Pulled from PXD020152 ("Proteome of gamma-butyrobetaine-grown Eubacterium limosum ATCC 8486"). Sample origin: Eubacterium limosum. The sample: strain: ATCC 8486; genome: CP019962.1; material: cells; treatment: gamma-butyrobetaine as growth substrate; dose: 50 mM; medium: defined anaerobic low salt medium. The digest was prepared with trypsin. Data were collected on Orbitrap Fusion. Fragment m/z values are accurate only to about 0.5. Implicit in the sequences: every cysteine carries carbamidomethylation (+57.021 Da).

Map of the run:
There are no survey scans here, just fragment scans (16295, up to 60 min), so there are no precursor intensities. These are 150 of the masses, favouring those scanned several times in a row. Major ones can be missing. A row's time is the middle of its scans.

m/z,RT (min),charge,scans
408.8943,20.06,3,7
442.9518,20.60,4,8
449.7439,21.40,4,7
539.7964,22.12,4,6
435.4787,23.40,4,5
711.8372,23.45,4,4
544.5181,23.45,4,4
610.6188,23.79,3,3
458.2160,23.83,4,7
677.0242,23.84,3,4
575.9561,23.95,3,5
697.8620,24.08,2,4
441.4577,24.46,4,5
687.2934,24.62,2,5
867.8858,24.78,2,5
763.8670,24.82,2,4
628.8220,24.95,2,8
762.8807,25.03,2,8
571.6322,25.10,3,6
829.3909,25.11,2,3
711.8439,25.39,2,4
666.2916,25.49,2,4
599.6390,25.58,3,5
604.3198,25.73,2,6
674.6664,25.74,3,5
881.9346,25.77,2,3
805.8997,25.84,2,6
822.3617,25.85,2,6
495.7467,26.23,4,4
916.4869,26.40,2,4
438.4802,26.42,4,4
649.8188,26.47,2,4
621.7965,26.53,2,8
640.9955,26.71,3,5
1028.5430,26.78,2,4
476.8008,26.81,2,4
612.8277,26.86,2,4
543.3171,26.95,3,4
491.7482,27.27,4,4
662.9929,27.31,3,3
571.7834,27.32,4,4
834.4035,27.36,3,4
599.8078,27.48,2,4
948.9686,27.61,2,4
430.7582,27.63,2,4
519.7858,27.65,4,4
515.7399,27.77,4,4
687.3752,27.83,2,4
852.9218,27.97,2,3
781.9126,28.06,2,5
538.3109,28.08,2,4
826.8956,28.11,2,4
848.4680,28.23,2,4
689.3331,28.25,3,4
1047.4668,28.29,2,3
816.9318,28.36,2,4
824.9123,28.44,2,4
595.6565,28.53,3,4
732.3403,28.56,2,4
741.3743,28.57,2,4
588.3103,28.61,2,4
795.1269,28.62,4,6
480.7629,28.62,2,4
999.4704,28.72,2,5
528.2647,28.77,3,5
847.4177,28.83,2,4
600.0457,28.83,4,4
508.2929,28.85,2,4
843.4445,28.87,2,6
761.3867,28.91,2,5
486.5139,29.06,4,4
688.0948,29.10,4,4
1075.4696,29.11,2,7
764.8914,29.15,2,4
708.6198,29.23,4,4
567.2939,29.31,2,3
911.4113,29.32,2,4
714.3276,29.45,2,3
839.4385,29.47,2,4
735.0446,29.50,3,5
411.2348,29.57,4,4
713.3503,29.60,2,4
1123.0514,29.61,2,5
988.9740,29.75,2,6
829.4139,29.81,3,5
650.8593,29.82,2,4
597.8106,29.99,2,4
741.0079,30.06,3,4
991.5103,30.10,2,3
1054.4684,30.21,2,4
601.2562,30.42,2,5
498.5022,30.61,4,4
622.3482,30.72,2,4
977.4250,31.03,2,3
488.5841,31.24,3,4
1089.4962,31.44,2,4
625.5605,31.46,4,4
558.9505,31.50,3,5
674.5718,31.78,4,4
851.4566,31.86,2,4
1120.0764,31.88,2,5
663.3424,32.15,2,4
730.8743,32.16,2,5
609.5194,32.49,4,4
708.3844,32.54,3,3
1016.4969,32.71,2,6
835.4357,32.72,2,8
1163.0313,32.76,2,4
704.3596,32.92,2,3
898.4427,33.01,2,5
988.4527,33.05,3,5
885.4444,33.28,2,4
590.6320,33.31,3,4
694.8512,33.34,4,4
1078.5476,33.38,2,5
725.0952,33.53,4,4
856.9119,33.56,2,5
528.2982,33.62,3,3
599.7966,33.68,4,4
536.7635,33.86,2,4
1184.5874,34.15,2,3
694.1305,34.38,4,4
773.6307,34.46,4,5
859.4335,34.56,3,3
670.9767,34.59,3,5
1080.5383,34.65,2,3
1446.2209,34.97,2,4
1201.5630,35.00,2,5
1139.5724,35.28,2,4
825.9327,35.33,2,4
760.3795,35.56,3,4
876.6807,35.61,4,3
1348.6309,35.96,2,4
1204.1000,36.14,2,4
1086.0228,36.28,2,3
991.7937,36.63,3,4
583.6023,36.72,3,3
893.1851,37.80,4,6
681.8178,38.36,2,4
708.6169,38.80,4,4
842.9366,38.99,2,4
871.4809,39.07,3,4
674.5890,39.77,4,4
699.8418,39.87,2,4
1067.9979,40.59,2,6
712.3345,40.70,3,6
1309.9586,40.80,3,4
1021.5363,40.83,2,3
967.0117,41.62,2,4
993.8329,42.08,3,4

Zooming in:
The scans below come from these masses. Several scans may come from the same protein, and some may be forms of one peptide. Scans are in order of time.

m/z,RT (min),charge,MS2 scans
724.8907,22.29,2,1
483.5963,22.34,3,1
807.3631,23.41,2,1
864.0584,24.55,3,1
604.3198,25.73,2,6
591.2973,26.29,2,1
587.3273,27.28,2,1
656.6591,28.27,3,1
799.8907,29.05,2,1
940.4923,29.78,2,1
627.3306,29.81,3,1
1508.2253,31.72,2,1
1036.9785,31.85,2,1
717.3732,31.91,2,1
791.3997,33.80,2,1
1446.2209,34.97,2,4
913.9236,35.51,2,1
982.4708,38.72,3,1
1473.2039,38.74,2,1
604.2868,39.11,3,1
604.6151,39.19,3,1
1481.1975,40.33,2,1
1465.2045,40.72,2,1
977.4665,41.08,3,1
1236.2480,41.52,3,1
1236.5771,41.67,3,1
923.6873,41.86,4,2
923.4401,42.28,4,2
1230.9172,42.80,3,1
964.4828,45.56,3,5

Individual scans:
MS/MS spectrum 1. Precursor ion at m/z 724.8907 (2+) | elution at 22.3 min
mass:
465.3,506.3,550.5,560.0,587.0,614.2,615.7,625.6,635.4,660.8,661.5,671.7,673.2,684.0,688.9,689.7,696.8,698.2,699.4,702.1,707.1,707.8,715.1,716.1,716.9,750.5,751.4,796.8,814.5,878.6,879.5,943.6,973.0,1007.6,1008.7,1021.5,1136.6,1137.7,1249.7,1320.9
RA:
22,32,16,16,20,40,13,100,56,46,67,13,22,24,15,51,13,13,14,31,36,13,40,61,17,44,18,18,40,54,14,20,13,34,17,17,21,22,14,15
Peptide call: KAIEEKDEAFIR 99%
Protein: Methylcorrinoid:tetrahydrofolate methyltransferase (mtqA, P0DX08)
Matched peaks: y4+ = 506.3 | y9-H2O++ = 560.0 | y10++ = 625.6 | y5+ = 635.4 | y11++ = 660.8 | b6+ = 699.4 | parent-H2O++ = 716.1 | y6+ = 750.5 | y6+ isotope = 751.4 | b7+ = 814.5 | y7+ = 878.6 | y7+ isotope = 879.5 | b8+ = 943.6 | y8+ = 1007.6 | y8+ isotope = 1008.7 | y9+ = 1136.6 | y10+ = 1249.7 | y11+ = 1320.9

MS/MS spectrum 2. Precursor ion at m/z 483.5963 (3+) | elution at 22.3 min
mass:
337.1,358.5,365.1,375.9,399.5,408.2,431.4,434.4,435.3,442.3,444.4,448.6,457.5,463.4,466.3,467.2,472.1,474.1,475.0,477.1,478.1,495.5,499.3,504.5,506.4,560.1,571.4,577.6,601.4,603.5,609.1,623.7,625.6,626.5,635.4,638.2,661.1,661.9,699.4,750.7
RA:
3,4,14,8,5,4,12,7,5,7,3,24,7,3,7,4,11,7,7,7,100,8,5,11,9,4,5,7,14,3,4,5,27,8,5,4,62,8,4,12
The same neutral mass as scan 1, in a different charge state and at about the same time. The peaks in common include that scan's b6+, y4+, y5+, y10++ and y11++.
Peptide call: KAIEEKDEAFIR 99%
Protein: Methylcorrinoid:tetrahydrofolate methyltransferase (mtqA, P0DX08)
Matched peaks: y6++ = 375.9 | b4+ = 442.3 | b8++ = 472.1 | y8-H2O++ = 495.5 | y8++ = 504.5 | y4+ = 506.4 | b5+ = 571.4 | y10++ = 625.6 | y5+ = 635.4 | y11++ = 661.1 | b6+ = 699.4

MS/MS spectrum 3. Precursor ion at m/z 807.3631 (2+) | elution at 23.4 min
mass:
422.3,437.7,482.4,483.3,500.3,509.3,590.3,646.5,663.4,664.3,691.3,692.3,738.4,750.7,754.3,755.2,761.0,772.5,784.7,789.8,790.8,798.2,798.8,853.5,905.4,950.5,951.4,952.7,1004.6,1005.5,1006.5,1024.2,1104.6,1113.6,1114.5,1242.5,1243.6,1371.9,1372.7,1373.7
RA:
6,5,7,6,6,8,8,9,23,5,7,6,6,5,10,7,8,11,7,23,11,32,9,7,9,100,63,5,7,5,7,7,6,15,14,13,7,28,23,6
Peptide call: unknown

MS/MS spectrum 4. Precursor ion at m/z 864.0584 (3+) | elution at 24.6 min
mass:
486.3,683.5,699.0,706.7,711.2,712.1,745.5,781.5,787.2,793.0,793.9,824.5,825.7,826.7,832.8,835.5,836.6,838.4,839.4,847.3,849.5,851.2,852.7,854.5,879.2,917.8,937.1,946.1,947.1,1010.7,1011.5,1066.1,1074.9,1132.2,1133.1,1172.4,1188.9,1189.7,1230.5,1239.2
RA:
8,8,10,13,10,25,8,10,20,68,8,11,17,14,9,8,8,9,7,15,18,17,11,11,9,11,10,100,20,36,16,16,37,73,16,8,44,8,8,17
Peptide call: ITLDQEGNPTVTQSDMDHGSSETK 90%
Protein: Fibronectin type-III domain-containing protein (B2M23_08285, A0AAC9QTC7)
Matched peaks: b6-NH3+ = 683.5 | y13++ = 712.1 | y7+ = 745.5 | y22+++ = 793.0 | b8-NH3+ = 854.5 | y17++ = 917.8 | y18-H2O++ = 937.1 | y18++ = 946.1 | y19++ = 1010.7 | y20++ = 1074.9 | y21++ = 1132.2 | b22++ = 1172.4 | y22++ = 1188.9 | y23++ = 1239.2

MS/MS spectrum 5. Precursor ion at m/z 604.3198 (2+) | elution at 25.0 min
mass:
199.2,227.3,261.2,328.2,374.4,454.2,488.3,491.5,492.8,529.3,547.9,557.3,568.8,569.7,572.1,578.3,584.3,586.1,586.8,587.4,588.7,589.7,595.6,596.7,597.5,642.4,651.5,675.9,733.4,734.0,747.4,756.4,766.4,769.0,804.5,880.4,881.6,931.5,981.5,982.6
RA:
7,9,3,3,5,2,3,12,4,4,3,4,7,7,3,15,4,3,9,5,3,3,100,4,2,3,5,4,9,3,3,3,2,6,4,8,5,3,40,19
Peptide call: ILTNDYNLNK 99%
Protein: Putative PIN and TRAM-domain containing protein (ELLFYP34_03538, A0A6N3EP99)
Matched peaks: a2+ = 199.2 | b2+ = 227.3 | y2+ = 261.2 | b3+ = 328.2 | y3+ = 374.4 | y4+ = 488.3 | y8++ = 491.5 | a5+ = 529.3 | y9++ = 547.9 | b5+ = 557.3 | parent-H2O++ = 595.6 | y5+ = 651.5 | y6+ = 766.4 | y7+ = 880.4 | y7+ isotope = 881.6 | y8+ = 981.5 | y8+ isotope = 982.6

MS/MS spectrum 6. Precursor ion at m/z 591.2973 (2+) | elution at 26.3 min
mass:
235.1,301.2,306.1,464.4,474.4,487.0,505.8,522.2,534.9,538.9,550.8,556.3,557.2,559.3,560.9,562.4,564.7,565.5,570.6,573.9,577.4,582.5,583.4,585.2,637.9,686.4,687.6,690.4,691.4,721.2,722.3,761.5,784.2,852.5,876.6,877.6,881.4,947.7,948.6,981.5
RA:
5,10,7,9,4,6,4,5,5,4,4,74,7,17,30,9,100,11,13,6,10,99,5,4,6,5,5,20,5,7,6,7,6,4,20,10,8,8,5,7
Peptide call: M[Oxidation]SADAILYGPK 90% or MSSDAILYGPK 5%
More than one sequence is compatible with the scan.
Protein: Anaerobic benzoate catabolism transcriptional regulator (ELLFYP34_03669, A0A6N3G2T4)
Matched peaks under the best match: b2+ = 235.1 | y3+ = 301.2 | b3+ = 306.1 | y4+ = 464.4 | y5-H2O+ = 559.3 | y5+ = 577.4 | parent-H2O++ = 582.5 | y6+ = 690.4 | y6+ isotope = 691.4 | y7+ = 761.5 | y8+ = 876.6 | y8+ isotope = 877.6 | b8+ = 881.4 | y9+ = 947.7 | y9+ isotope = 948.6

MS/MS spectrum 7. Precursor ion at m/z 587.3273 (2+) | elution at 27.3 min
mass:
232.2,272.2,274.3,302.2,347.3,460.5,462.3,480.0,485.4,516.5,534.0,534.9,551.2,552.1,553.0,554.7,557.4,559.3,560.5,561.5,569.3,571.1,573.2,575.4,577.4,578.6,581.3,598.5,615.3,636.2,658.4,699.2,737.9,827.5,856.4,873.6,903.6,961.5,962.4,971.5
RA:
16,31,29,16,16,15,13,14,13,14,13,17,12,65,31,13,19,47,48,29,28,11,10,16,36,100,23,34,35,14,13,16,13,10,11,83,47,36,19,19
Peptide call: VLDTSVVIDGR 99%
Protein: Putative PIN and TRAM-domain containing protein (ELLFYP34_03538, A0A6N3EP99)
Matched peaks: y2+ = 232.2 | y3+ = 347.3 | y4+ = 460.5 | b5+ = 516.5 | y5+ = 559.3 | parent-H2O++ = 578.6 | b6+ = 615.3 | y6+ = 658.4 | b8+ = 827.5 | y9+ = 961.5 | y9+ isotope = 962.4

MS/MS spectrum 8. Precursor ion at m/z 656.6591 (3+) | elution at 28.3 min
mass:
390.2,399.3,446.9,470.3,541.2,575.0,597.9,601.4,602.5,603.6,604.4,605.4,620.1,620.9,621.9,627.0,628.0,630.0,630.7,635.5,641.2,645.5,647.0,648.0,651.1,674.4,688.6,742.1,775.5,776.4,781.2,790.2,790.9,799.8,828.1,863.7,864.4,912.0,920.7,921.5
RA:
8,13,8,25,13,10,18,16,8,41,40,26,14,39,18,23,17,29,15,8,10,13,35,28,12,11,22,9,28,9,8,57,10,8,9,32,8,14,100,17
Peptide call: KNFPTYSLEISSMASHR 99%
Protein: HTH lysR-type domain-containing protein (B2M23_03310, A0AAC9QS31)
Matched peaks: b3+ = 390.2 | y3+ = 399.3 | y4+ = 470.3 | b9++ = 541.2 | y5+ = 601.4 | y5+ isotope = 602.5 | b11++ = 641.2 | y7+ = 775.5 | y7+ isotope = 776.4 | y14++ = 790.2 | y15++ = 863.7 | y16++ = 920.7

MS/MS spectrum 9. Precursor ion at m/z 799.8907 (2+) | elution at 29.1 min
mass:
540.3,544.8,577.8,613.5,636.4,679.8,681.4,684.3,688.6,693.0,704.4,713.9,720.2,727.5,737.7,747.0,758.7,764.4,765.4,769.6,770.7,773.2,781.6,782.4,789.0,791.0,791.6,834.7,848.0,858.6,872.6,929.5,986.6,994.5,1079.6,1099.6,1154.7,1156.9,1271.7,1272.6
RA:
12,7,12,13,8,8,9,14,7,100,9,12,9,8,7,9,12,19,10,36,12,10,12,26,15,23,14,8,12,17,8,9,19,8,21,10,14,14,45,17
Peptide call: TLIN[Deamidated]GLQMNTDYSK 98%
Protein: Ribosomal RNA small subunit methyltransferase A (rsmA, A0AAC9W2G6)
Matched peaks: y5+ or b6+ = 613.5 | y11++ = 636.4 | y12++ = 693.0 | y6+ = 727.5 | parent-H2O++ = 791.0 | y7+ = 858.6 | b8+ = 872.6 | y8+ = 986.6 | y9+ = 1099.6 | y11+ = 1271.7 | y11+ isotope = 1272.6

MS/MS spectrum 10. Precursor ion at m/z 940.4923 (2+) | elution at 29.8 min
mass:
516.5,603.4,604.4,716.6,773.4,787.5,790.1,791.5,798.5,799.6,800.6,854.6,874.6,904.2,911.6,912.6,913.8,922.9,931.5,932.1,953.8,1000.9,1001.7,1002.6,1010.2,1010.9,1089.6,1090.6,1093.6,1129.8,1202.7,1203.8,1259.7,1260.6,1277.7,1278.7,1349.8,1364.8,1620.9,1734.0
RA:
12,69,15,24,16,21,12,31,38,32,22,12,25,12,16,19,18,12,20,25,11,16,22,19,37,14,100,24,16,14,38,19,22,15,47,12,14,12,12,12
Peptide call: TAEQTFISQSALSQQIK 99%
Protein: HTH lysR-type domain-containing protein (B2M23_03310, A0AAC9QS31)
Matched peaks: y4+ = 516.5 | y5+ = 603.4 | y5+ isotope = 604.4 | y6+ = 716.6 | b7-H2O+ = 773.4 | y7+ = 787.5 | y14++ = 790.1 | b7+ = 791.5 | y15++ = 854.6 | y8+ = 874.6 | parent-H2O++ = 931.5 | y9+ = 1002.6 | y10+ = 1089.6 | y10+ isotope = 1090.6 | b10+ = 1093.6 | y11+ = 1202.7 | y11+ isotope = 1203.8 | b12-H2O+ = 1259.7 | b12+ = 1277.7 | b12+ isotope = 1278.7 | y12+ = 1349.8 | b13+ = 1364.8 | b15+ = 1620.9 | b16+ = 1734.0

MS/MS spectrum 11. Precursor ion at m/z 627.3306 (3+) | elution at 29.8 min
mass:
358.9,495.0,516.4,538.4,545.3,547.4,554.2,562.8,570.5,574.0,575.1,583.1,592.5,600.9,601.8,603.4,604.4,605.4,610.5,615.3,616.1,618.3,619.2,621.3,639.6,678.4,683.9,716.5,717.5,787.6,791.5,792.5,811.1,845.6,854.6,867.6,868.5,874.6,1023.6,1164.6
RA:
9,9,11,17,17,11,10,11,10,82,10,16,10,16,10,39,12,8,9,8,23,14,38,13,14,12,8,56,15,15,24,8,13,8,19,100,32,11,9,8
The same neutral mass as scan 10, at another charge and at about the same time. Shared peaks include scan 10's b7+, y4+, y5+, y6+, y7+, y8+ and y15++.
Peptide call: TAEQTFISQSALSQQIK 99%
Protein: HTH lysR-type domain-containing protein (B2M23_03310, A0AAC9QS31)
Matched peaks: y6++ = 358.9 | b9-H2O++ = 495.0 | y4+ = 516.4 | b10-H2O++ = 538.4 | y10++ = 545.3 | b10++ = 547.4 | b11-H2O++ = 574.0 | b11++ = 583.1 | y5+ = 603.4 | y5+ isotope = 604.4 | b12++ = 639.6 | b6+ = 678.4 | y6+ = 716.5 | y6+ isotope = 717.5 | y7+ = 787.6 | b7+ = 791.5 | b7+ isotope = 792.5 | b15++ = 811.1 | y15-H2O++ = 845.6 | y15++ = 854.6 | b16++ = 867.6 | y8+ = 874.6 | b11+ = 1164.6

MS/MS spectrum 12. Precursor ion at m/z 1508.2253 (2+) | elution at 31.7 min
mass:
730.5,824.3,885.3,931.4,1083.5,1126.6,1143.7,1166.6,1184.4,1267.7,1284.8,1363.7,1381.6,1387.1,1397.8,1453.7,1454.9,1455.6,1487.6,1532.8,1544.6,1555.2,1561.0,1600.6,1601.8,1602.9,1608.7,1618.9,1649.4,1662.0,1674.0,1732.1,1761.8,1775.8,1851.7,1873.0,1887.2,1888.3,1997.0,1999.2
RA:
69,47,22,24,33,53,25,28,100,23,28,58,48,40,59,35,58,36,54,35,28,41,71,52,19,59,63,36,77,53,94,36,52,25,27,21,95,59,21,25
Peptide call: IEQQINCDQGDIGFITGPPSDPSLTGQK 90%
Protein: HTH lysR-type domain-containing protein (B2M23_03310, A0AAC9QS31)
Matched peaks: y7+ = 730.5 | y11+ = 1126.6 | y12-NH3+ = 1166.6 | y13-NH3+ = 1267.7 | y13+ = 1284.8 | y14+ = 1397.8 | b13-H2O+ = 1453.7 | y15+ = 1544.6 | b14+ = 1618.9 | b15+ = 1732.1 | b17-NH3+ = 1873.0 | y19+ = 1887.2 | y19+ isotope = 1888.3 | y20-H2O+ = 1997.0

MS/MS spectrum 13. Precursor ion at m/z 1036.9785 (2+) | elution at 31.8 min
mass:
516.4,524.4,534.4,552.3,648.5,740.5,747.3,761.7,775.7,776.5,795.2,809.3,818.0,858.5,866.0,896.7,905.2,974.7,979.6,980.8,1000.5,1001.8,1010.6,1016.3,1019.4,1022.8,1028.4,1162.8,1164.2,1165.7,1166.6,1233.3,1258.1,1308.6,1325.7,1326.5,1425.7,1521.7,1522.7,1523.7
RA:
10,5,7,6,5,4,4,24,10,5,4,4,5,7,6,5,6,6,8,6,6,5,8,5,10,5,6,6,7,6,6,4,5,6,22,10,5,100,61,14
Peptide call: YTSSLPVCWDTDTADITK 90%
Protein: Fibronectin type-III domain-containing protein (B2M23_08285, A0AAC9QTC7)
Matched peaks: a5+ = 524.4 | b5-H2O+ = 534.4 | b5+ = 552.3 | y6+ = 648.5 | y13++ = 761.7 | y14++ = 818.0 | y16++ = 905.2 | y9+ = 979.6 | y10+ = 1165.7 | y11-NH3+ = 1308.6 | y11+ = 1325.7 | y11+ isotope = 1326.5 | b12+ = 1425.7 | y13+ = 1521.7 | y13+ isotope = 1522.7

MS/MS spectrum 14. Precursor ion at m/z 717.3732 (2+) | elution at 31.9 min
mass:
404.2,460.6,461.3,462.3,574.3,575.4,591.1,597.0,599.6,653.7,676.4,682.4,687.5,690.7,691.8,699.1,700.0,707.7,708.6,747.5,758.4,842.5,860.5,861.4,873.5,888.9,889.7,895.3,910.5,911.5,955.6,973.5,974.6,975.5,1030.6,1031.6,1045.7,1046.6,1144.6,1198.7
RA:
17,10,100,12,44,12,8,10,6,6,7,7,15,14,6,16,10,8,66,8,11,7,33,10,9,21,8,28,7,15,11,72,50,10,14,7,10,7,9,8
Peptide call: GAIFATDALLGNDR 99%
Protein: Methylcorrinoid:tetrahydrofolate methyltransferase (mtqA, P0DX08)
Matched peaks: y3+ = 404.2 | y4+ = 461.3 | y4+ isotope = 462.3 | y5+ = 574.3 | y5+ isotope = 575.4 | y11++ = 597.0 | y12++ = 653.7 | b7+ = 676.4 | y6+ = 687.5 | parent-H2O++ = 708.6 | b8+ = 747.5 | y7+ = 758.4 | b9-H2O+ = 842.5 | b9+ = 860.5 | b9+ isotope = 861.4 | y8+ = 873.5 | b10-H2O+ = 955.6 | b10+ = 973.5 | b11+ = 1030.6 | b11+ isotope = 1031.6 | y10+ = 1045.7 | y10+ isotope = 1046.6 | b12+ = 1144.6

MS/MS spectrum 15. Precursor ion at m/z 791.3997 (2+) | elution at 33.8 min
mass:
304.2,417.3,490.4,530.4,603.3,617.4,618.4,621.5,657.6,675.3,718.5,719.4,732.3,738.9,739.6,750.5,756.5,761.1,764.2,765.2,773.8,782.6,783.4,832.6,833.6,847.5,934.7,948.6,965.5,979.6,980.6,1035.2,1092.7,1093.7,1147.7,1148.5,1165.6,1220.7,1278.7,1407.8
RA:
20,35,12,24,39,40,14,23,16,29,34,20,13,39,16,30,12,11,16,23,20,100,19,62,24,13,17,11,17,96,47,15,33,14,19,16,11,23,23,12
Peptide call: TMEQLFNTSLIER 99%
Protein: HTH lysR-type domain-containing protein (B2M23_03310, A0AAC9QS31)
Matched peaks: y2+ = 304.2 | y3+ = 417.3 | b4+ or y8++ = 490.4 | y4+ = 530.4 | b5+ = 603.3 | y5+ = 617.4 | y5+ isotope = 618.4 | y6+ = 718.5 | y6+ isotope = 719.4 | b6-H2O+ = 732.3 | b6+ = 750.5 | parent-H2O++ = 782.6 | y7+ = 832.6 | y7+ isotope = 833.6 | b7-NH3+ = 847.5 | b8+ = 965.5 | y8+ = 979.6 | y8+ isotope = 980.6 | y9+ = 1092.7 | y9+ isotope = 1093.7 | b10-H2O+ = 1147.7 | b10+ = 1165.6 | y10+ = 1220.7 | b11+ = 1278.7 | b12+ = 1407.8

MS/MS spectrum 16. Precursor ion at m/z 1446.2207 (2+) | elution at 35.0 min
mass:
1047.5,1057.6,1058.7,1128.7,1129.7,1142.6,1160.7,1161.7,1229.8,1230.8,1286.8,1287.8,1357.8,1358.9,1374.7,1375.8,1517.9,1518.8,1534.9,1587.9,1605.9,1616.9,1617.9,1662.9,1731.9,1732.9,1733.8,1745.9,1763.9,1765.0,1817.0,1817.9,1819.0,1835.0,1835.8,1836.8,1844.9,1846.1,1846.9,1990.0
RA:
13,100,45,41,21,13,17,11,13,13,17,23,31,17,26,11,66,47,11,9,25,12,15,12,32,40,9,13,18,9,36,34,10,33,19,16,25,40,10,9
Peptide call: AIAQAEAGATYIDVCAGTAPEIELESLK 90%
Protein: Methylcorrinoid:tetrahydrofolate methyltransferase (mtqA, P0DX08)
Matched peaks: b11+ = 1047.5 | y9+ = 1057.6 | y9+ isotope = 1058.7 | y10+ = 1128.7 | y10+ isotope = 1129.7 | b12-H2O+ = 1142.6 | b12+ = 1160.7 | b12+ isotope = 1161.7 | y11+ = 1229.8 | y12+ = 1286.8 | y13+ = 1357.8 | y13+ isotope = 1358.9 | b14+ = 1374.7 | b14+ isotope = 1375.8 | y14+ = 1517.9 | y14+ isotope = 1518.8 | b15+ = 1534.9 | b16+ = 1605.9 | y15+ = 1616.9 | b17+ = 1662.9 | y16+ = 1731.9 | y16+ isotope = 1732.9 | b18-H2O+ = 1745.9 | b18+ = 1763.9 | b18+ isotope = 1765.0 | b19-H2O+ = 1817.0 | b19-H2O+ isotope = 1817.9 | b19+ = 1835.0 | y17+ = 1844.9 | y18-H2O+ = 1990.0

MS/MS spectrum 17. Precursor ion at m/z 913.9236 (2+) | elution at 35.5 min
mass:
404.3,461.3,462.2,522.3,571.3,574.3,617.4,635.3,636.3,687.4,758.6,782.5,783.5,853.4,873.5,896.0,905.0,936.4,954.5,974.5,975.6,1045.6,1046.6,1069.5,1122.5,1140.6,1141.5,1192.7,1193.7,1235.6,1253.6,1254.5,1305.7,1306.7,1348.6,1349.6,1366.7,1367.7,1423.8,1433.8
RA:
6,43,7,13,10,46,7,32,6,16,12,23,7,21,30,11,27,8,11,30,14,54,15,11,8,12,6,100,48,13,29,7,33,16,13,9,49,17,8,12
Compared with scan 14, this peptide measures about 393.10 Da heavier. The peaks in common include scan 14's y3+, y4+, y5+, y6+, y7+, y8+ and y10+. Moved by the same mass: that scan's b7+ to 1069.5 (b10+ here), b8+ to 1140.6 (b11+ here), b9+ to 1253.6 (b12+ here), b10+ to 1366.7 (b13+ here), b11+ to 1423.8 (b14+ here).
Peptide call: DM[Oxidation]MGAIFATDALLGNDR 55% or DMM[Oxidation]GAIFATDALLGNDR 45%
The peaks do not settle the modification site.
Protein: Methylcorrinoid:tetrahydrofolate methyltransferase (mtqA, P0DX08)
Matched peaks under the best match: y3+ = 404.3 | y4+ = 461.3 | y4+ isotope = 462.2 | b5+ = 522.3 | y5+ = 574.3 | b6-H2O+ = 617.4 | b6+ = 635.3 | b6+ isotope = 636.3 | y6+ = 687.4 | y7+ = 758.6 | b7+ = 782.5 | b7+ isotope = 783.5 | b8+ = 853.4 | y8+ = 873.5 | parent-H2O++ = 905.0 | b9-H2O+ = 936.4 | b9+ = 954.5 | y9+ = 974.5 | y9+ isotope = 975.6 | y10+ = 1045.6 | y10+ isotope = 1046.6 | b10+ = 1069.5 | b11-H2O+ = 1122.5 | b11+ = 1140.6 | b11+ isotope = 1141.5 | y11+ = 1192.7 | y11+ isotope = 1193.7 | b12-H2O+ = 1235.6 | b12+ = 1253.6 | b12+ isotope = 1254.5 | y12+ = 1305.7 | y12+ isotope = 1306.7 | b13-H2O+ = 1348.6 | b13-H2O+ isotope = 1349.6 | b13+ = 1366.7 | b13+ isotope = 1367.7 | b14+ = 1423.8 | y14+ = 1433.8

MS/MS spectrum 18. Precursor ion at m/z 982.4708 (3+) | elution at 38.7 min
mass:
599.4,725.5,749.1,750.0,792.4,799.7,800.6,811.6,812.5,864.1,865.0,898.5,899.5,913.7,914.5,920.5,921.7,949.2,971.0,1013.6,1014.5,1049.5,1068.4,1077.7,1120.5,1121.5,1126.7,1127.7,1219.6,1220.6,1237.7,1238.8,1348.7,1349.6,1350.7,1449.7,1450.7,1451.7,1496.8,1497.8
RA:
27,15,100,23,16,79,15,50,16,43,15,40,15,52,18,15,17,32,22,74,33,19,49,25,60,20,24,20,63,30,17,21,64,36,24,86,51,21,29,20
Peptide call: WMM[Oxidation]DIVQEAVETPLCIDSPDPEILK 50% or WM[Oxidation]MDIVQEAVETPLCIDSPDPEILK 45%
The peaks do not settle the modification site.
Protein: Methylcorrinoid:tetrahydrofolate methyltransferase (mtqA, P0DX08)
Matched peaks under the best match: y5+ = 599.4 | b12++ = 725.5 | y13++ = 749.1 | b6+ = 792.4 | y14++ = 799.7 | y7+ = 811.6 | y7+ isotope = 812.5 | y15++ = 864.1 | y8+ = 898.5 | y8+ isotope = 899.5 | y16++ = 913.7 | b7+ = 920.5 | y17++ = 949.2 | y9+ or y18++ = 1013.6 | b8+ = 1049.5 | b18++ = 1068.4 | y19++ = 1077.7 | b9+ = 1120.5 | b9+ isotope = 1121.5 | y10+ = 1126.7 | y10+ isotope = 1127.7 | b10+ = 1219.6 | b10+ isotope = 1220.6 | b11+ = 1348.7 | b11+ isotope = 1349.6 | b12+ = 1449.7 | b12+ isotope = 1450.7 | y13+ = 1496.8 | y13+ isotope = 1497.8

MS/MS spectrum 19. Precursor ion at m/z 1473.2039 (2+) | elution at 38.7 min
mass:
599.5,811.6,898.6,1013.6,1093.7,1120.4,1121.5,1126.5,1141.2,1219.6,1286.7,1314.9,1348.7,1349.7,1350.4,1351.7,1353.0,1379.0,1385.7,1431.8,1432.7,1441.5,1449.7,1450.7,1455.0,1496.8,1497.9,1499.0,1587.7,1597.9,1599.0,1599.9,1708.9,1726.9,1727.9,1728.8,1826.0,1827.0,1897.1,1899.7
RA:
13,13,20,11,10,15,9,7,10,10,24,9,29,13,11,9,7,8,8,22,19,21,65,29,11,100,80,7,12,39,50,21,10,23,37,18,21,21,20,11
Peptide call: WMM[Oxidation]DIVQEAVETPLCIDSPDPEILK 60% or WM[Oxidation]MDIVQEAVETPLCIDSPDPEILK 35%
The peaks do not settle the modification site.
Protein: Methylcorrinoid:tetrahydrofolate methyltransferase (mtqA, P0DX08)
Matched peaks under the best match: y5+ = 599.5 | y7+ = 811.6 | y8+ = 898.6 | y9+ = 1013.6 | b9+ = 1120.4 | b9+ isotope = 1121.5 | y10+ = 1126.5 | b10+ = 1219.6 | y11+ = 1286.7 | y23++ = 1314.9 | b11+ = 1348.7 | b11+ isotope = 1349.7 | b12-H2O+ = 1431.8 | b12-H2O+ isotope = 1432.7 | b12+ = 1449.7 | b12+ isotope = 1450.7 | y13+ = 1496.8 | y13+ isotope = 1497.9 | y14+ = 1597.9 | y15-H2O+ = 1708.9 | y15+ = 1726.9 | y16+ = 1826.0 | y16+ isotope = 1827.0 | y17+ = 1897.1

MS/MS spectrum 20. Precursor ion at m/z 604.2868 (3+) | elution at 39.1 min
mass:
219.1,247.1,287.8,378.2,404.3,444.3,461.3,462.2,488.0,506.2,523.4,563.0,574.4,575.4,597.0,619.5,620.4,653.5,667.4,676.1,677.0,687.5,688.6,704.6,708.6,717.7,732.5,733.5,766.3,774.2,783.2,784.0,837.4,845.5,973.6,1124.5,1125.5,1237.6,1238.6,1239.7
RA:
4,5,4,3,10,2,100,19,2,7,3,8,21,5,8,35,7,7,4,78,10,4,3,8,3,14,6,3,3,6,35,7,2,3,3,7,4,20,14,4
Against scan 14, this peptide measures about 377.11 Da heavier. Recurring here: that scan's y3+, y4+, y5+, y6+, y11++ and y12++. Shifted by that mass: that scan's b8+ to 1124.5 (b11+ here), b9+ to 1237.6 (b12+ here).
Peptide call: DMMGAIFATDALLGNDR 99%
Protein: Methylcorrinoid:tetrahydrofolate methyltransferase (mtqA, P0DX08)
Matched peaks: a2+ = 219.1 | b2+ = 247.1 | y5++ = 287.8 | b3+ = 378.2 | y3+ = 404.3 | y4-NH3+ = 444.3 | y4+ = 461.3 | y4+ isotope = 462.2 | y9++ = 488.0 | b5+ = 506.2 | y10++ = 523.4 | b11++ = 563.0 | y5+ = 574.4 | y5+ isotope = 575.4 | y11++ = 597.0 | b12++ = 619.5 | y12++ = 653.5 | b13++ = 676.1 | y6+ = 687.5 | b14++ = 704.6 | y14++ = 717.7 | b7+ = 766.3 | y15++ = 783.2 | b8+ = 837.4 | b11+ = 1124.5 | b11+ isotope = 1125.5 | b12+ = 1237.6 | b12+ isotope = 1238.6

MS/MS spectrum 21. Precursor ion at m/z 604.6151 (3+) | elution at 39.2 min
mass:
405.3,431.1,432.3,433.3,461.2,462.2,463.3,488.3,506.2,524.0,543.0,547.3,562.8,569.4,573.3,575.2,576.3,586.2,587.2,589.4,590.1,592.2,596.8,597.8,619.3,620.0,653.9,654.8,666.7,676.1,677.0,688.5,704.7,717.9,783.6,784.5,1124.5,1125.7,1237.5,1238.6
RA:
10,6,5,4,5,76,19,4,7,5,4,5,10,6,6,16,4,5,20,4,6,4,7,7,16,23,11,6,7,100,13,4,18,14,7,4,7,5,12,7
Compared with scan 20, the neutral mass is about 0.98 Da heavier. Recurring here: that scan's b11+, b11++, b12+, b13++, b14++, y12++, y14++ and y15++.
Peptide call: DMMGAIFATDALLGN[Deamidated]DR 95%
Protein: Methylcorrinoid:tetrahydrofolate methyltransferase (mtqA, P0DX08)
Matched peaks: y3+ = 405.3 | y4+ = 462.2 | y4+ isotope = 463.3 | b5+ = 506.2 | y10++ = 524.0 | b11++ = 562.8 | y5+ = 575.2 | y5+ isotope = 576.3 | b6+ = 619.3 | y12++ = 653.9 | b13++ = 676.1 | y6+ = 688.5 | b14++ = 704.7 | y14++ = 717.9 | y15++ = 783.6 | b11+ = 1124.5 | b11+ isotope = 1125.7 | b12+ = 1237.5 | b12+ isotope = 1238.6

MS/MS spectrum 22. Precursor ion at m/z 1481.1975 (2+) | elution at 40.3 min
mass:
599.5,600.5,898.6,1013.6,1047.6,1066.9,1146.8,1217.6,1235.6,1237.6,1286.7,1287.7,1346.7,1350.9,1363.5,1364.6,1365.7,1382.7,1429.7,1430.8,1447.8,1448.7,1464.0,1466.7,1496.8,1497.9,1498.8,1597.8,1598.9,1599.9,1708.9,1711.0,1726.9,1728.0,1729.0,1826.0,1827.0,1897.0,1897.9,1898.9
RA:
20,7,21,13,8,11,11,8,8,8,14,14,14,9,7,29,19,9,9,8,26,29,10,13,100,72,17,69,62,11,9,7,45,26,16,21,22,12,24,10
Peptide call: WM[Oxidation]M[Oxidation]DIVQEAVETPLCIDSPDPEILK 90%
Protein: Methylcorrinoid:tetrahydrofolate methyltransferase (mtqA, P0DX08)
Matched peaks: y5+ = 599.5 | y5+ isotope = 600.5 | y8+ = 898.6 | y9+ = 1013.6 | b8-H2O+ = 1047.6 | b10-H2O+ = 1217.6 | b10+ = 1235.6 | y11+ = 1286.7 | y11+ isotope = 1287.7 | b11-H2O+ = 1346.7 | b11+ = 1364.6 | b11+ isotope = 1365.7 | y12-NH3+ = 1382.7 | b12-H2O+ = 1447.8 | b12-NH3+ = 1448.7 | y13+ = 1496.8 | y13+ isotope = 1497.9 | y14+ = 1597.8 | y14+ isotope = 1598.9 | y15-H2O+ = 1708.9 | y15+ = 1726.9 | y15+ isotope = 1728.0 | y16+ = 1826.0 | y16+ isotope = 1827.0 | y17+ = 1897.0

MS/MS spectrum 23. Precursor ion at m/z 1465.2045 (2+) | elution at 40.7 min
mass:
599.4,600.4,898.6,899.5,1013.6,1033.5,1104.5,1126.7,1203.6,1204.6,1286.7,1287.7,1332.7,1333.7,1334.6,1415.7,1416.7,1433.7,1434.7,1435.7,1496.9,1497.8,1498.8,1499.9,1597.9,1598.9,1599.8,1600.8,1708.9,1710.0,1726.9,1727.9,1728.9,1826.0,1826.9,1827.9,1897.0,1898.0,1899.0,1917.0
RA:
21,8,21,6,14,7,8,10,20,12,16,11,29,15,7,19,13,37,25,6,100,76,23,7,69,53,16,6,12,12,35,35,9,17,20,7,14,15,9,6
Compared with scan 22, this peptide measures about 31.99 Da lighter. The peaks in common include that scan's y8+, y9+, y11+, y13+, y14+, y15+, y16+ and y17+. Shifted by that mass: that scan's b10+ to 1203.6, b11+ to 1332.7.
Peptide call: WMMDIVQEAVETPLCIDSPDPEILK 90%
Protein: Methylcorrinoid:tetrahydrofolate methyltransferase (mtqA, P0DX08)
Matched peaks: y5+ = 599.4 | y5+ isotope = 600.4 | y8+ = 898.6 | y8+ isotope = 899.5 | y9+ = 1013.6 | b8+ = 1033.5 | b9+ = 1104.5 | y10+ = 1126.7 | b10+ = 1203.6 | b10+ isotope = 1204.6 | y11+ = 1286.7 | y11+ isotope = 1287.7 | b11+ = 1332.7 | b11+ isotope = 1333.7 | b12-H2O+ = 1415.7 | b12+ = 1433.7 | b12+ isotope = 1434.7 | y13+ = 1496.9 | y13+ isotope = 1497.8 | y14+ = 1597.9 | y14+ isotope = 1598.9 | y15-H2O+ = 1708.9 | y15-H2O+ isotope = 1710.0 | y15+ = 1726.9 | y15+ isotope = 1727.9 | y16+ = 1826.0 | y16+ isotope = 1826.9 | y17+ = 1897.0 | y17+ isotope = 1898.0 | b16+ = 1917.0

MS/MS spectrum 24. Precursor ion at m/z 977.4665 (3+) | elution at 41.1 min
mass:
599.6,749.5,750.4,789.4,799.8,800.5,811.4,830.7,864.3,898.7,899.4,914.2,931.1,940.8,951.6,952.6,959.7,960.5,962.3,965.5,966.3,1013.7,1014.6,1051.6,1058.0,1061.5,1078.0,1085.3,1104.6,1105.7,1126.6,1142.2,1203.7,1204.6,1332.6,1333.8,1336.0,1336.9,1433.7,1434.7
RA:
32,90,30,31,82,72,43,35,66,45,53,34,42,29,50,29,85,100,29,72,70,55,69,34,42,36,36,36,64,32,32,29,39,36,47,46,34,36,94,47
Peptide call: unassigned

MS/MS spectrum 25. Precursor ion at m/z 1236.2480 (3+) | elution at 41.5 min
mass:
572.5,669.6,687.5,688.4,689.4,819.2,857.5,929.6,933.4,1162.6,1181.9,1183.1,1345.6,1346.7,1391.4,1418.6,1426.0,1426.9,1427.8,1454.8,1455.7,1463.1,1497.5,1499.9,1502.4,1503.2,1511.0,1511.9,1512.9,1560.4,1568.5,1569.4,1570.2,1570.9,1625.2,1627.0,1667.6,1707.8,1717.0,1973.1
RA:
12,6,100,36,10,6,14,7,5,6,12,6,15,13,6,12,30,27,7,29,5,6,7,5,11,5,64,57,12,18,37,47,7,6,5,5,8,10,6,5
Peptide call: MDVLLPLFDDADPTWELVAM[Oxidation]TCDNAGIPNTVEK 90%
Protein: Methylcorrinoid:tetrahydrofolate methyltransferase (mtqA, P0DX08)
Matched peaks: b5+ = 572.5 | b6+ = 669.6 | y6+ = 687.5 | y6+ isotope = 688.4 | y15++ = 819.2 | y8+ = 857.5 | b8+ = 929.6 | y21++ = 1181.9 | b12+ = 1345.6 | b12+ isotope = 1346.7 | y13+ = 1418.6 | b25++ = 1426.0 | y26++ = 1463.1 | b27++ = 1511.0 | y28++ = 1568.5 | y29++ = 1625.2

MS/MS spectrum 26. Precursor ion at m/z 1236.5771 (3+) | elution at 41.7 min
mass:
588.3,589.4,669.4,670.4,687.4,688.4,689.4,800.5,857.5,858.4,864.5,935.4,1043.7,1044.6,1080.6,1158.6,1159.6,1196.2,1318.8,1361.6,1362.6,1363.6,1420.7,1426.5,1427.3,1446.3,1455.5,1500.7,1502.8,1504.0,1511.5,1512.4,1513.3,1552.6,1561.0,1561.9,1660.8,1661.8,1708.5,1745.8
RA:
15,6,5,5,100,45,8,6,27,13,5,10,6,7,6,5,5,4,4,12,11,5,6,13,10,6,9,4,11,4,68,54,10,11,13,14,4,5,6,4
Against scan 25, the neutral mass is about 0.99 Da heavier. Recurring here: that scan's b25++, y6+ and y8+.
Peptide call: M[Oxidation]DVLLPLFDDADPTWELVAMTCDN[Deamidated]AGIPNTVEK 80% or something else 20%
Protein: Methylcorrinoid:tetrahydrofolate methyltransferase (mtqA, P0DX08), if the peptide is right
Matched peaks: b5+ = 588.3 | b5+ isotope = 589.4 | y6-H2O+ = 669.4 | y6-NH3+ = 670.4 | y6+ = 687.4 | y6+ isotope = 688.4 | y7+ = 800.5 | y8+ = 857.5 | y8+ isotope = 858.4 | y10+ = 1043.7 | y11+ = 1158.6 | y12+ = 1318.8 | b12+ = 1361.6 | b12+ isotope = 1362.6 | b25++ = 1426.5 | y26++ = 1455.5 | b27++ = 1511.5 | y28++ = 1561.0 | b15+ = 1745.8

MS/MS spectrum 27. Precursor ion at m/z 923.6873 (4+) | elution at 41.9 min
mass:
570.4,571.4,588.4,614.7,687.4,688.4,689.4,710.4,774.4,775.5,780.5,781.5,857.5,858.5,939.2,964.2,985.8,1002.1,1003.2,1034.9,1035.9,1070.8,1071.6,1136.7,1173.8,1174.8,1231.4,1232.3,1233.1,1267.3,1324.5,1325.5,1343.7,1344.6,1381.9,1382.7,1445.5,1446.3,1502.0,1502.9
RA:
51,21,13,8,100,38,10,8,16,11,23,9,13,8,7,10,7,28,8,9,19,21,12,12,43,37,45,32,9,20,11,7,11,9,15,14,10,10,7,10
Peptide call: MDVLLPLFDDADPTWELVAMTCDN[Deamidated]AGIPNTVEK 65% or MDVLLPLFDDADPTWELVAMTCDNAGIPN[Deamidated]TVEK 10% or MDVLLPLFDDADPTWELVAMTCDNAGIPNTVEK via the M+1 peak 5% or something else 20%
Protein: Methylcorrinoid:tetrahydrofolate methyltransferase (mtqA, P0DX08), if the peptide is right
Matched peaks under the best match: y6+ = 687.4 | y6+ isotope = 688.4 | y13++ = 710.4 | y8+ = 857.5 | y8+ isotope = 858.5 | b18++ = 1035.9 | y21++ = 1173.8 | y22++ = 1231.4 | y23++ = 1267.3 | y24++ = 1324.5

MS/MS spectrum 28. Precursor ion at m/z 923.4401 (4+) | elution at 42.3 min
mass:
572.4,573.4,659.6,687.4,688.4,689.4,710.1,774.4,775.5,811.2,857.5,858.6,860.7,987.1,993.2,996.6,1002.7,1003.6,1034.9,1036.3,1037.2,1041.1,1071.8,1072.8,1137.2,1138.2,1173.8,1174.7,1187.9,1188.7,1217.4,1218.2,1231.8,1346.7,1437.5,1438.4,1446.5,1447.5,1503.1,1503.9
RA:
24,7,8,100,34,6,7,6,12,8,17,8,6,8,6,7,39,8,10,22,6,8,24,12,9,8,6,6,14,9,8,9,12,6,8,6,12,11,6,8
Against scan 25, the neutral mass is about 15.99 Da lighter. The peaks in common include that scan's b5+, y6+ and y8+. Moved by the same mass, divided by the ion's charge: scan 25's y15++ to 811.2, y21++ to 1173.8.
Peptide call: MDVLLPLFDDADPTWELVAMTCDNAGIPNTVEK 90%
Protein: Methylcorrinoid:tetrahydrofolate methyltransferase (mtqA, P0DX08)
Matched peaks: b5+ = 572.4 | y12++ = 659.6 | y6+ = 687.4 | y6+ isotope = 688.4 | y13++ = 710.1 | y14++ = 775.5 | y15++ = 811.2 | y8+ = 857.5 | y8+ isotope = 858.6 | y16++ = 860.7 | b18++ = 1036.3 | b19++ = 1071.8 | b20++ = 1137.2 | y21++ = 1173.8 | b21++ = 1187.9 | b26-H2O++ = 1437.5 | b26++ or y26-H2O++ = 1446.5

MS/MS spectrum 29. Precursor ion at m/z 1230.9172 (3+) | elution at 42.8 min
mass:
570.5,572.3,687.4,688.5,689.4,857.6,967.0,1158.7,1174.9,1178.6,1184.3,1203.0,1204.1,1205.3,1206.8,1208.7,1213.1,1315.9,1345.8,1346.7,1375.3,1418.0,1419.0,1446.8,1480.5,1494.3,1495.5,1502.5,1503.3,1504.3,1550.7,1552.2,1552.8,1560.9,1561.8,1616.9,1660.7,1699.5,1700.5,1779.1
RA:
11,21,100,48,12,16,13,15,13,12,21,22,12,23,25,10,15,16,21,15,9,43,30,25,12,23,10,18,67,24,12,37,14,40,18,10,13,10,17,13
Same neutral mass as scan 28, in a different charge state. Shared peaks include that scan's b5+, y6+ and y8+.
Peptide call: MDVLLPLFDDADPTWELVAMTCDNAGIPNTVEK 60% or something else 40%
Protein: Methylcorrinoid:tetrahydrofolate methyltransferase (mtqA, P0DX08), if the peptide is right
Matched peaks: b5+ = 572.3 | y6+ = 687.4 | y6+ isotope = 688.5 | y8+ = 857.6 | b21-H2O++ = 1178.6 | b12+ = 1345.8 | b12+ isotope = 1346.7 | b25++ = 1418.0 | y29++ = 1616.9 | b31-H2O++ = 1699.5

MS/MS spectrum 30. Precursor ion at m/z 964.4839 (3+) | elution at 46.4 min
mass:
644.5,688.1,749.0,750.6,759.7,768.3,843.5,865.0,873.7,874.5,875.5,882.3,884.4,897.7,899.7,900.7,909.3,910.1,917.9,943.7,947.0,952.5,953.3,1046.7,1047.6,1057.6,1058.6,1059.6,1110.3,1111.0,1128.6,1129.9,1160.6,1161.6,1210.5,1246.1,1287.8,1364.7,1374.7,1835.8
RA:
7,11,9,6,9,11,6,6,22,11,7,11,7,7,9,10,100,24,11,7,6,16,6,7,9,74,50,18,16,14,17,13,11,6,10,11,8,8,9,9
Same neutral mass as scan 16, in a different charge state, but 11 min later. Shared peaks include scan 16's b11+, b12+, b14+, y9+ and y10+.
Peptide call: AIAQAEAGATYIDVCAGTAPEIELESLK 60% or something else 40%
Protein: Methylcorrinoid:tetrahydrofolate methyltransferase (mtqA, P0DX08), if the peptide is right
Matched peaks: b14++ = 688.1 | y14-H2O++ = 750.6 | y14++ = 759.7 | b15++ = 768.3 | b18++ = 882.3 | b10+ = 884.4 | b19-H2O++ = 909.3 | b19++ = 917.9 | b11+ = 1047.6 | y9+ = 1057.6 | y9+ isotope = 1058.6 | y21-H2O++ = 1110.3 | y10+ = 1128.6 | b12+ = 1160.6 | b12+ isotope = 1161.6 | y24-NH3++ or y24-H2O++ = 1246.1 | b14+ = 1374.7

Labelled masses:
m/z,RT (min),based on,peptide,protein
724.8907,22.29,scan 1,KAIEEKDEAFIR,mtqA
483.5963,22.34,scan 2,KAIEEKDEAFIR,mtqA
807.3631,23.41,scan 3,unassigned,-
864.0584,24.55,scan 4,ITLDQEGNPTVTQSDMDHGSSETK,Fibronectin type-III domain-containing protein (A0AAC9QTC7)
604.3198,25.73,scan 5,ILTNDYNLNK,Putative PIN and TRAM-domain containing protein (A0A6N3EP99)
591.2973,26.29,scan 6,M[Oxidation]SADAILYGPK,Anaerobic benzoate catabolism transcriptional regulator (A0A6N3G2T4)
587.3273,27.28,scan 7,VLDTSVVIDGR,Putative PIN and TRAM-domain containing protein (A0A6N3EP99)
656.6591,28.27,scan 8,KNFPTYSLEISSMASHR,HTH lysR-type domain-containing protein (A0AAC9QS31)
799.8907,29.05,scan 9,TLIN[Deamidated]GLQMNTDYSK,rsmA
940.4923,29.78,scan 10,TAEQTFISQSALSQQIK,HTH lysR-type domain-containing protein (A0AAC9QS31)
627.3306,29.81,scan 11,TAEQTFISQSALSQQIK,HTH lysR-type domain-containing protein (A0AAC9QS31)
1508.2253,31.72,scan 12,IEQQINCDQGDIGFITGPPSDPSLTGQK,HTH lysR-type domain-containing protein (A0AAC9QS31)
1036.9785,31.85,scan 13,YTSSLPVCWDTDTADITK,Fibronectin type-III domain-containing protein (A0AAC9QTC7)
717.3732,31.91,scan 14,GAIFATDALLGNDR,mtqA
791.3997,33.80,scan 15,TMEQLFNTSLIER,HTH lysR-type domain-containing protein (A0AAC9QS31)
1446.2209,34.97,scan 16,AIAQAEAGATYIDVCAGTAPEIELESLK,mtqA
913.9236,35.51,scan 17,DM[Oxidation]MGAIFATDALLGNDR (site uncertain),mtqA
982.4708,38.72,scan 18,WMM[Oxidation]DIVQEAVETPLCIDSPDPEILK (site uncertain),mtqA
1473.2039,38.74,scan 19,WMM[Oxidation]DIVQEAVETPLCIDSPDPEILK (site uncertain),mtqA
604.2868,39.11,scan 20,DMMGAIFATDALLGNDR,mtqA
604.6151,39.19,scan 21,DMMGAIFATDALLGN[Deamidated]DR,mtqA
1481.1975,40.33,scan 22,WM[Oxidation]M[Oxidation]DIVQEAVETPLCIDSPDPEILK,mtqA
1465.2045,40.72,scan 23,WMMDIVQEAVETPLCIDSPDPEILK,mtqA
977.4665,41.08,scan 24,unassigned,-
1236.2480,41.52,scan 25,MDVLLPLFDDADPTWELVAM[Oxidation]TCDNAGIPNTVEK,mtqA
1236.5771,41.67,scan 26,M[Oxidation]DVLLPLFDDADPTWELVAMTCDN[Deamidated]AGIPNTVEK (uncertain),"mtqA, if the peptide is right"
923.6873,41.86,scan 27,MDVLLPLFDDADPTWELVAMTCDN[Deamidated]AGIPNTVEK (uncertain),"mtqA, if the peptide is right"
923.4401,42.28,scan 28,MDVLLPLFDDADPTWELVAMTCDNAGIPNTVEK,mtqA
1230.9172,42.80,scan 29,MDVLLPLFDDADPTWELVAMTCDNAGIPNTVEK (uncertain),"mtqA, if the peptide is right"
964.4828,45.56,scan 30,AIAQAEAGATYIDVCAGTAPEIELESLK (uncertain),"mtqA, if the peptide is right"

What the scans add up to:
- Scans 1, 2, 14, 16, 17, 18, 19, 20, 21, 22, 23, 25 and 28: 6 peptides of Methylcorrinoid:tetrahydrofolate methyltransferase (mtqA, P0DX08). These scans cover residues 17-28, 31-83, 105-137 and 235-251 of its 271 residues. Scans 26, 27, 29 and 30 may belong here too.
- Scans 4 and 13: 2 peptides of Fibronectin type-III domain-containing protein (B2M23_08285, A0AAC9QTC7). These scans cover residues 262-279 and 408-431 of its 543 residues.
- Scans 5 and 7: 2 peptides of Putative PIN and TRAM-domain containing protein (ELLFYP34_03538, A0A6N3EP99). These scans cover residues 176-186 and 271-280 of its 368 residues.
- Scans 8, 10, 11, 12 and 15: 4 peptides of HTH lysR-type domain-containing protein (B2M23_03310, A0AAC9QS31). These scans cover residues 21-50 and 114-158 of its 299 residues.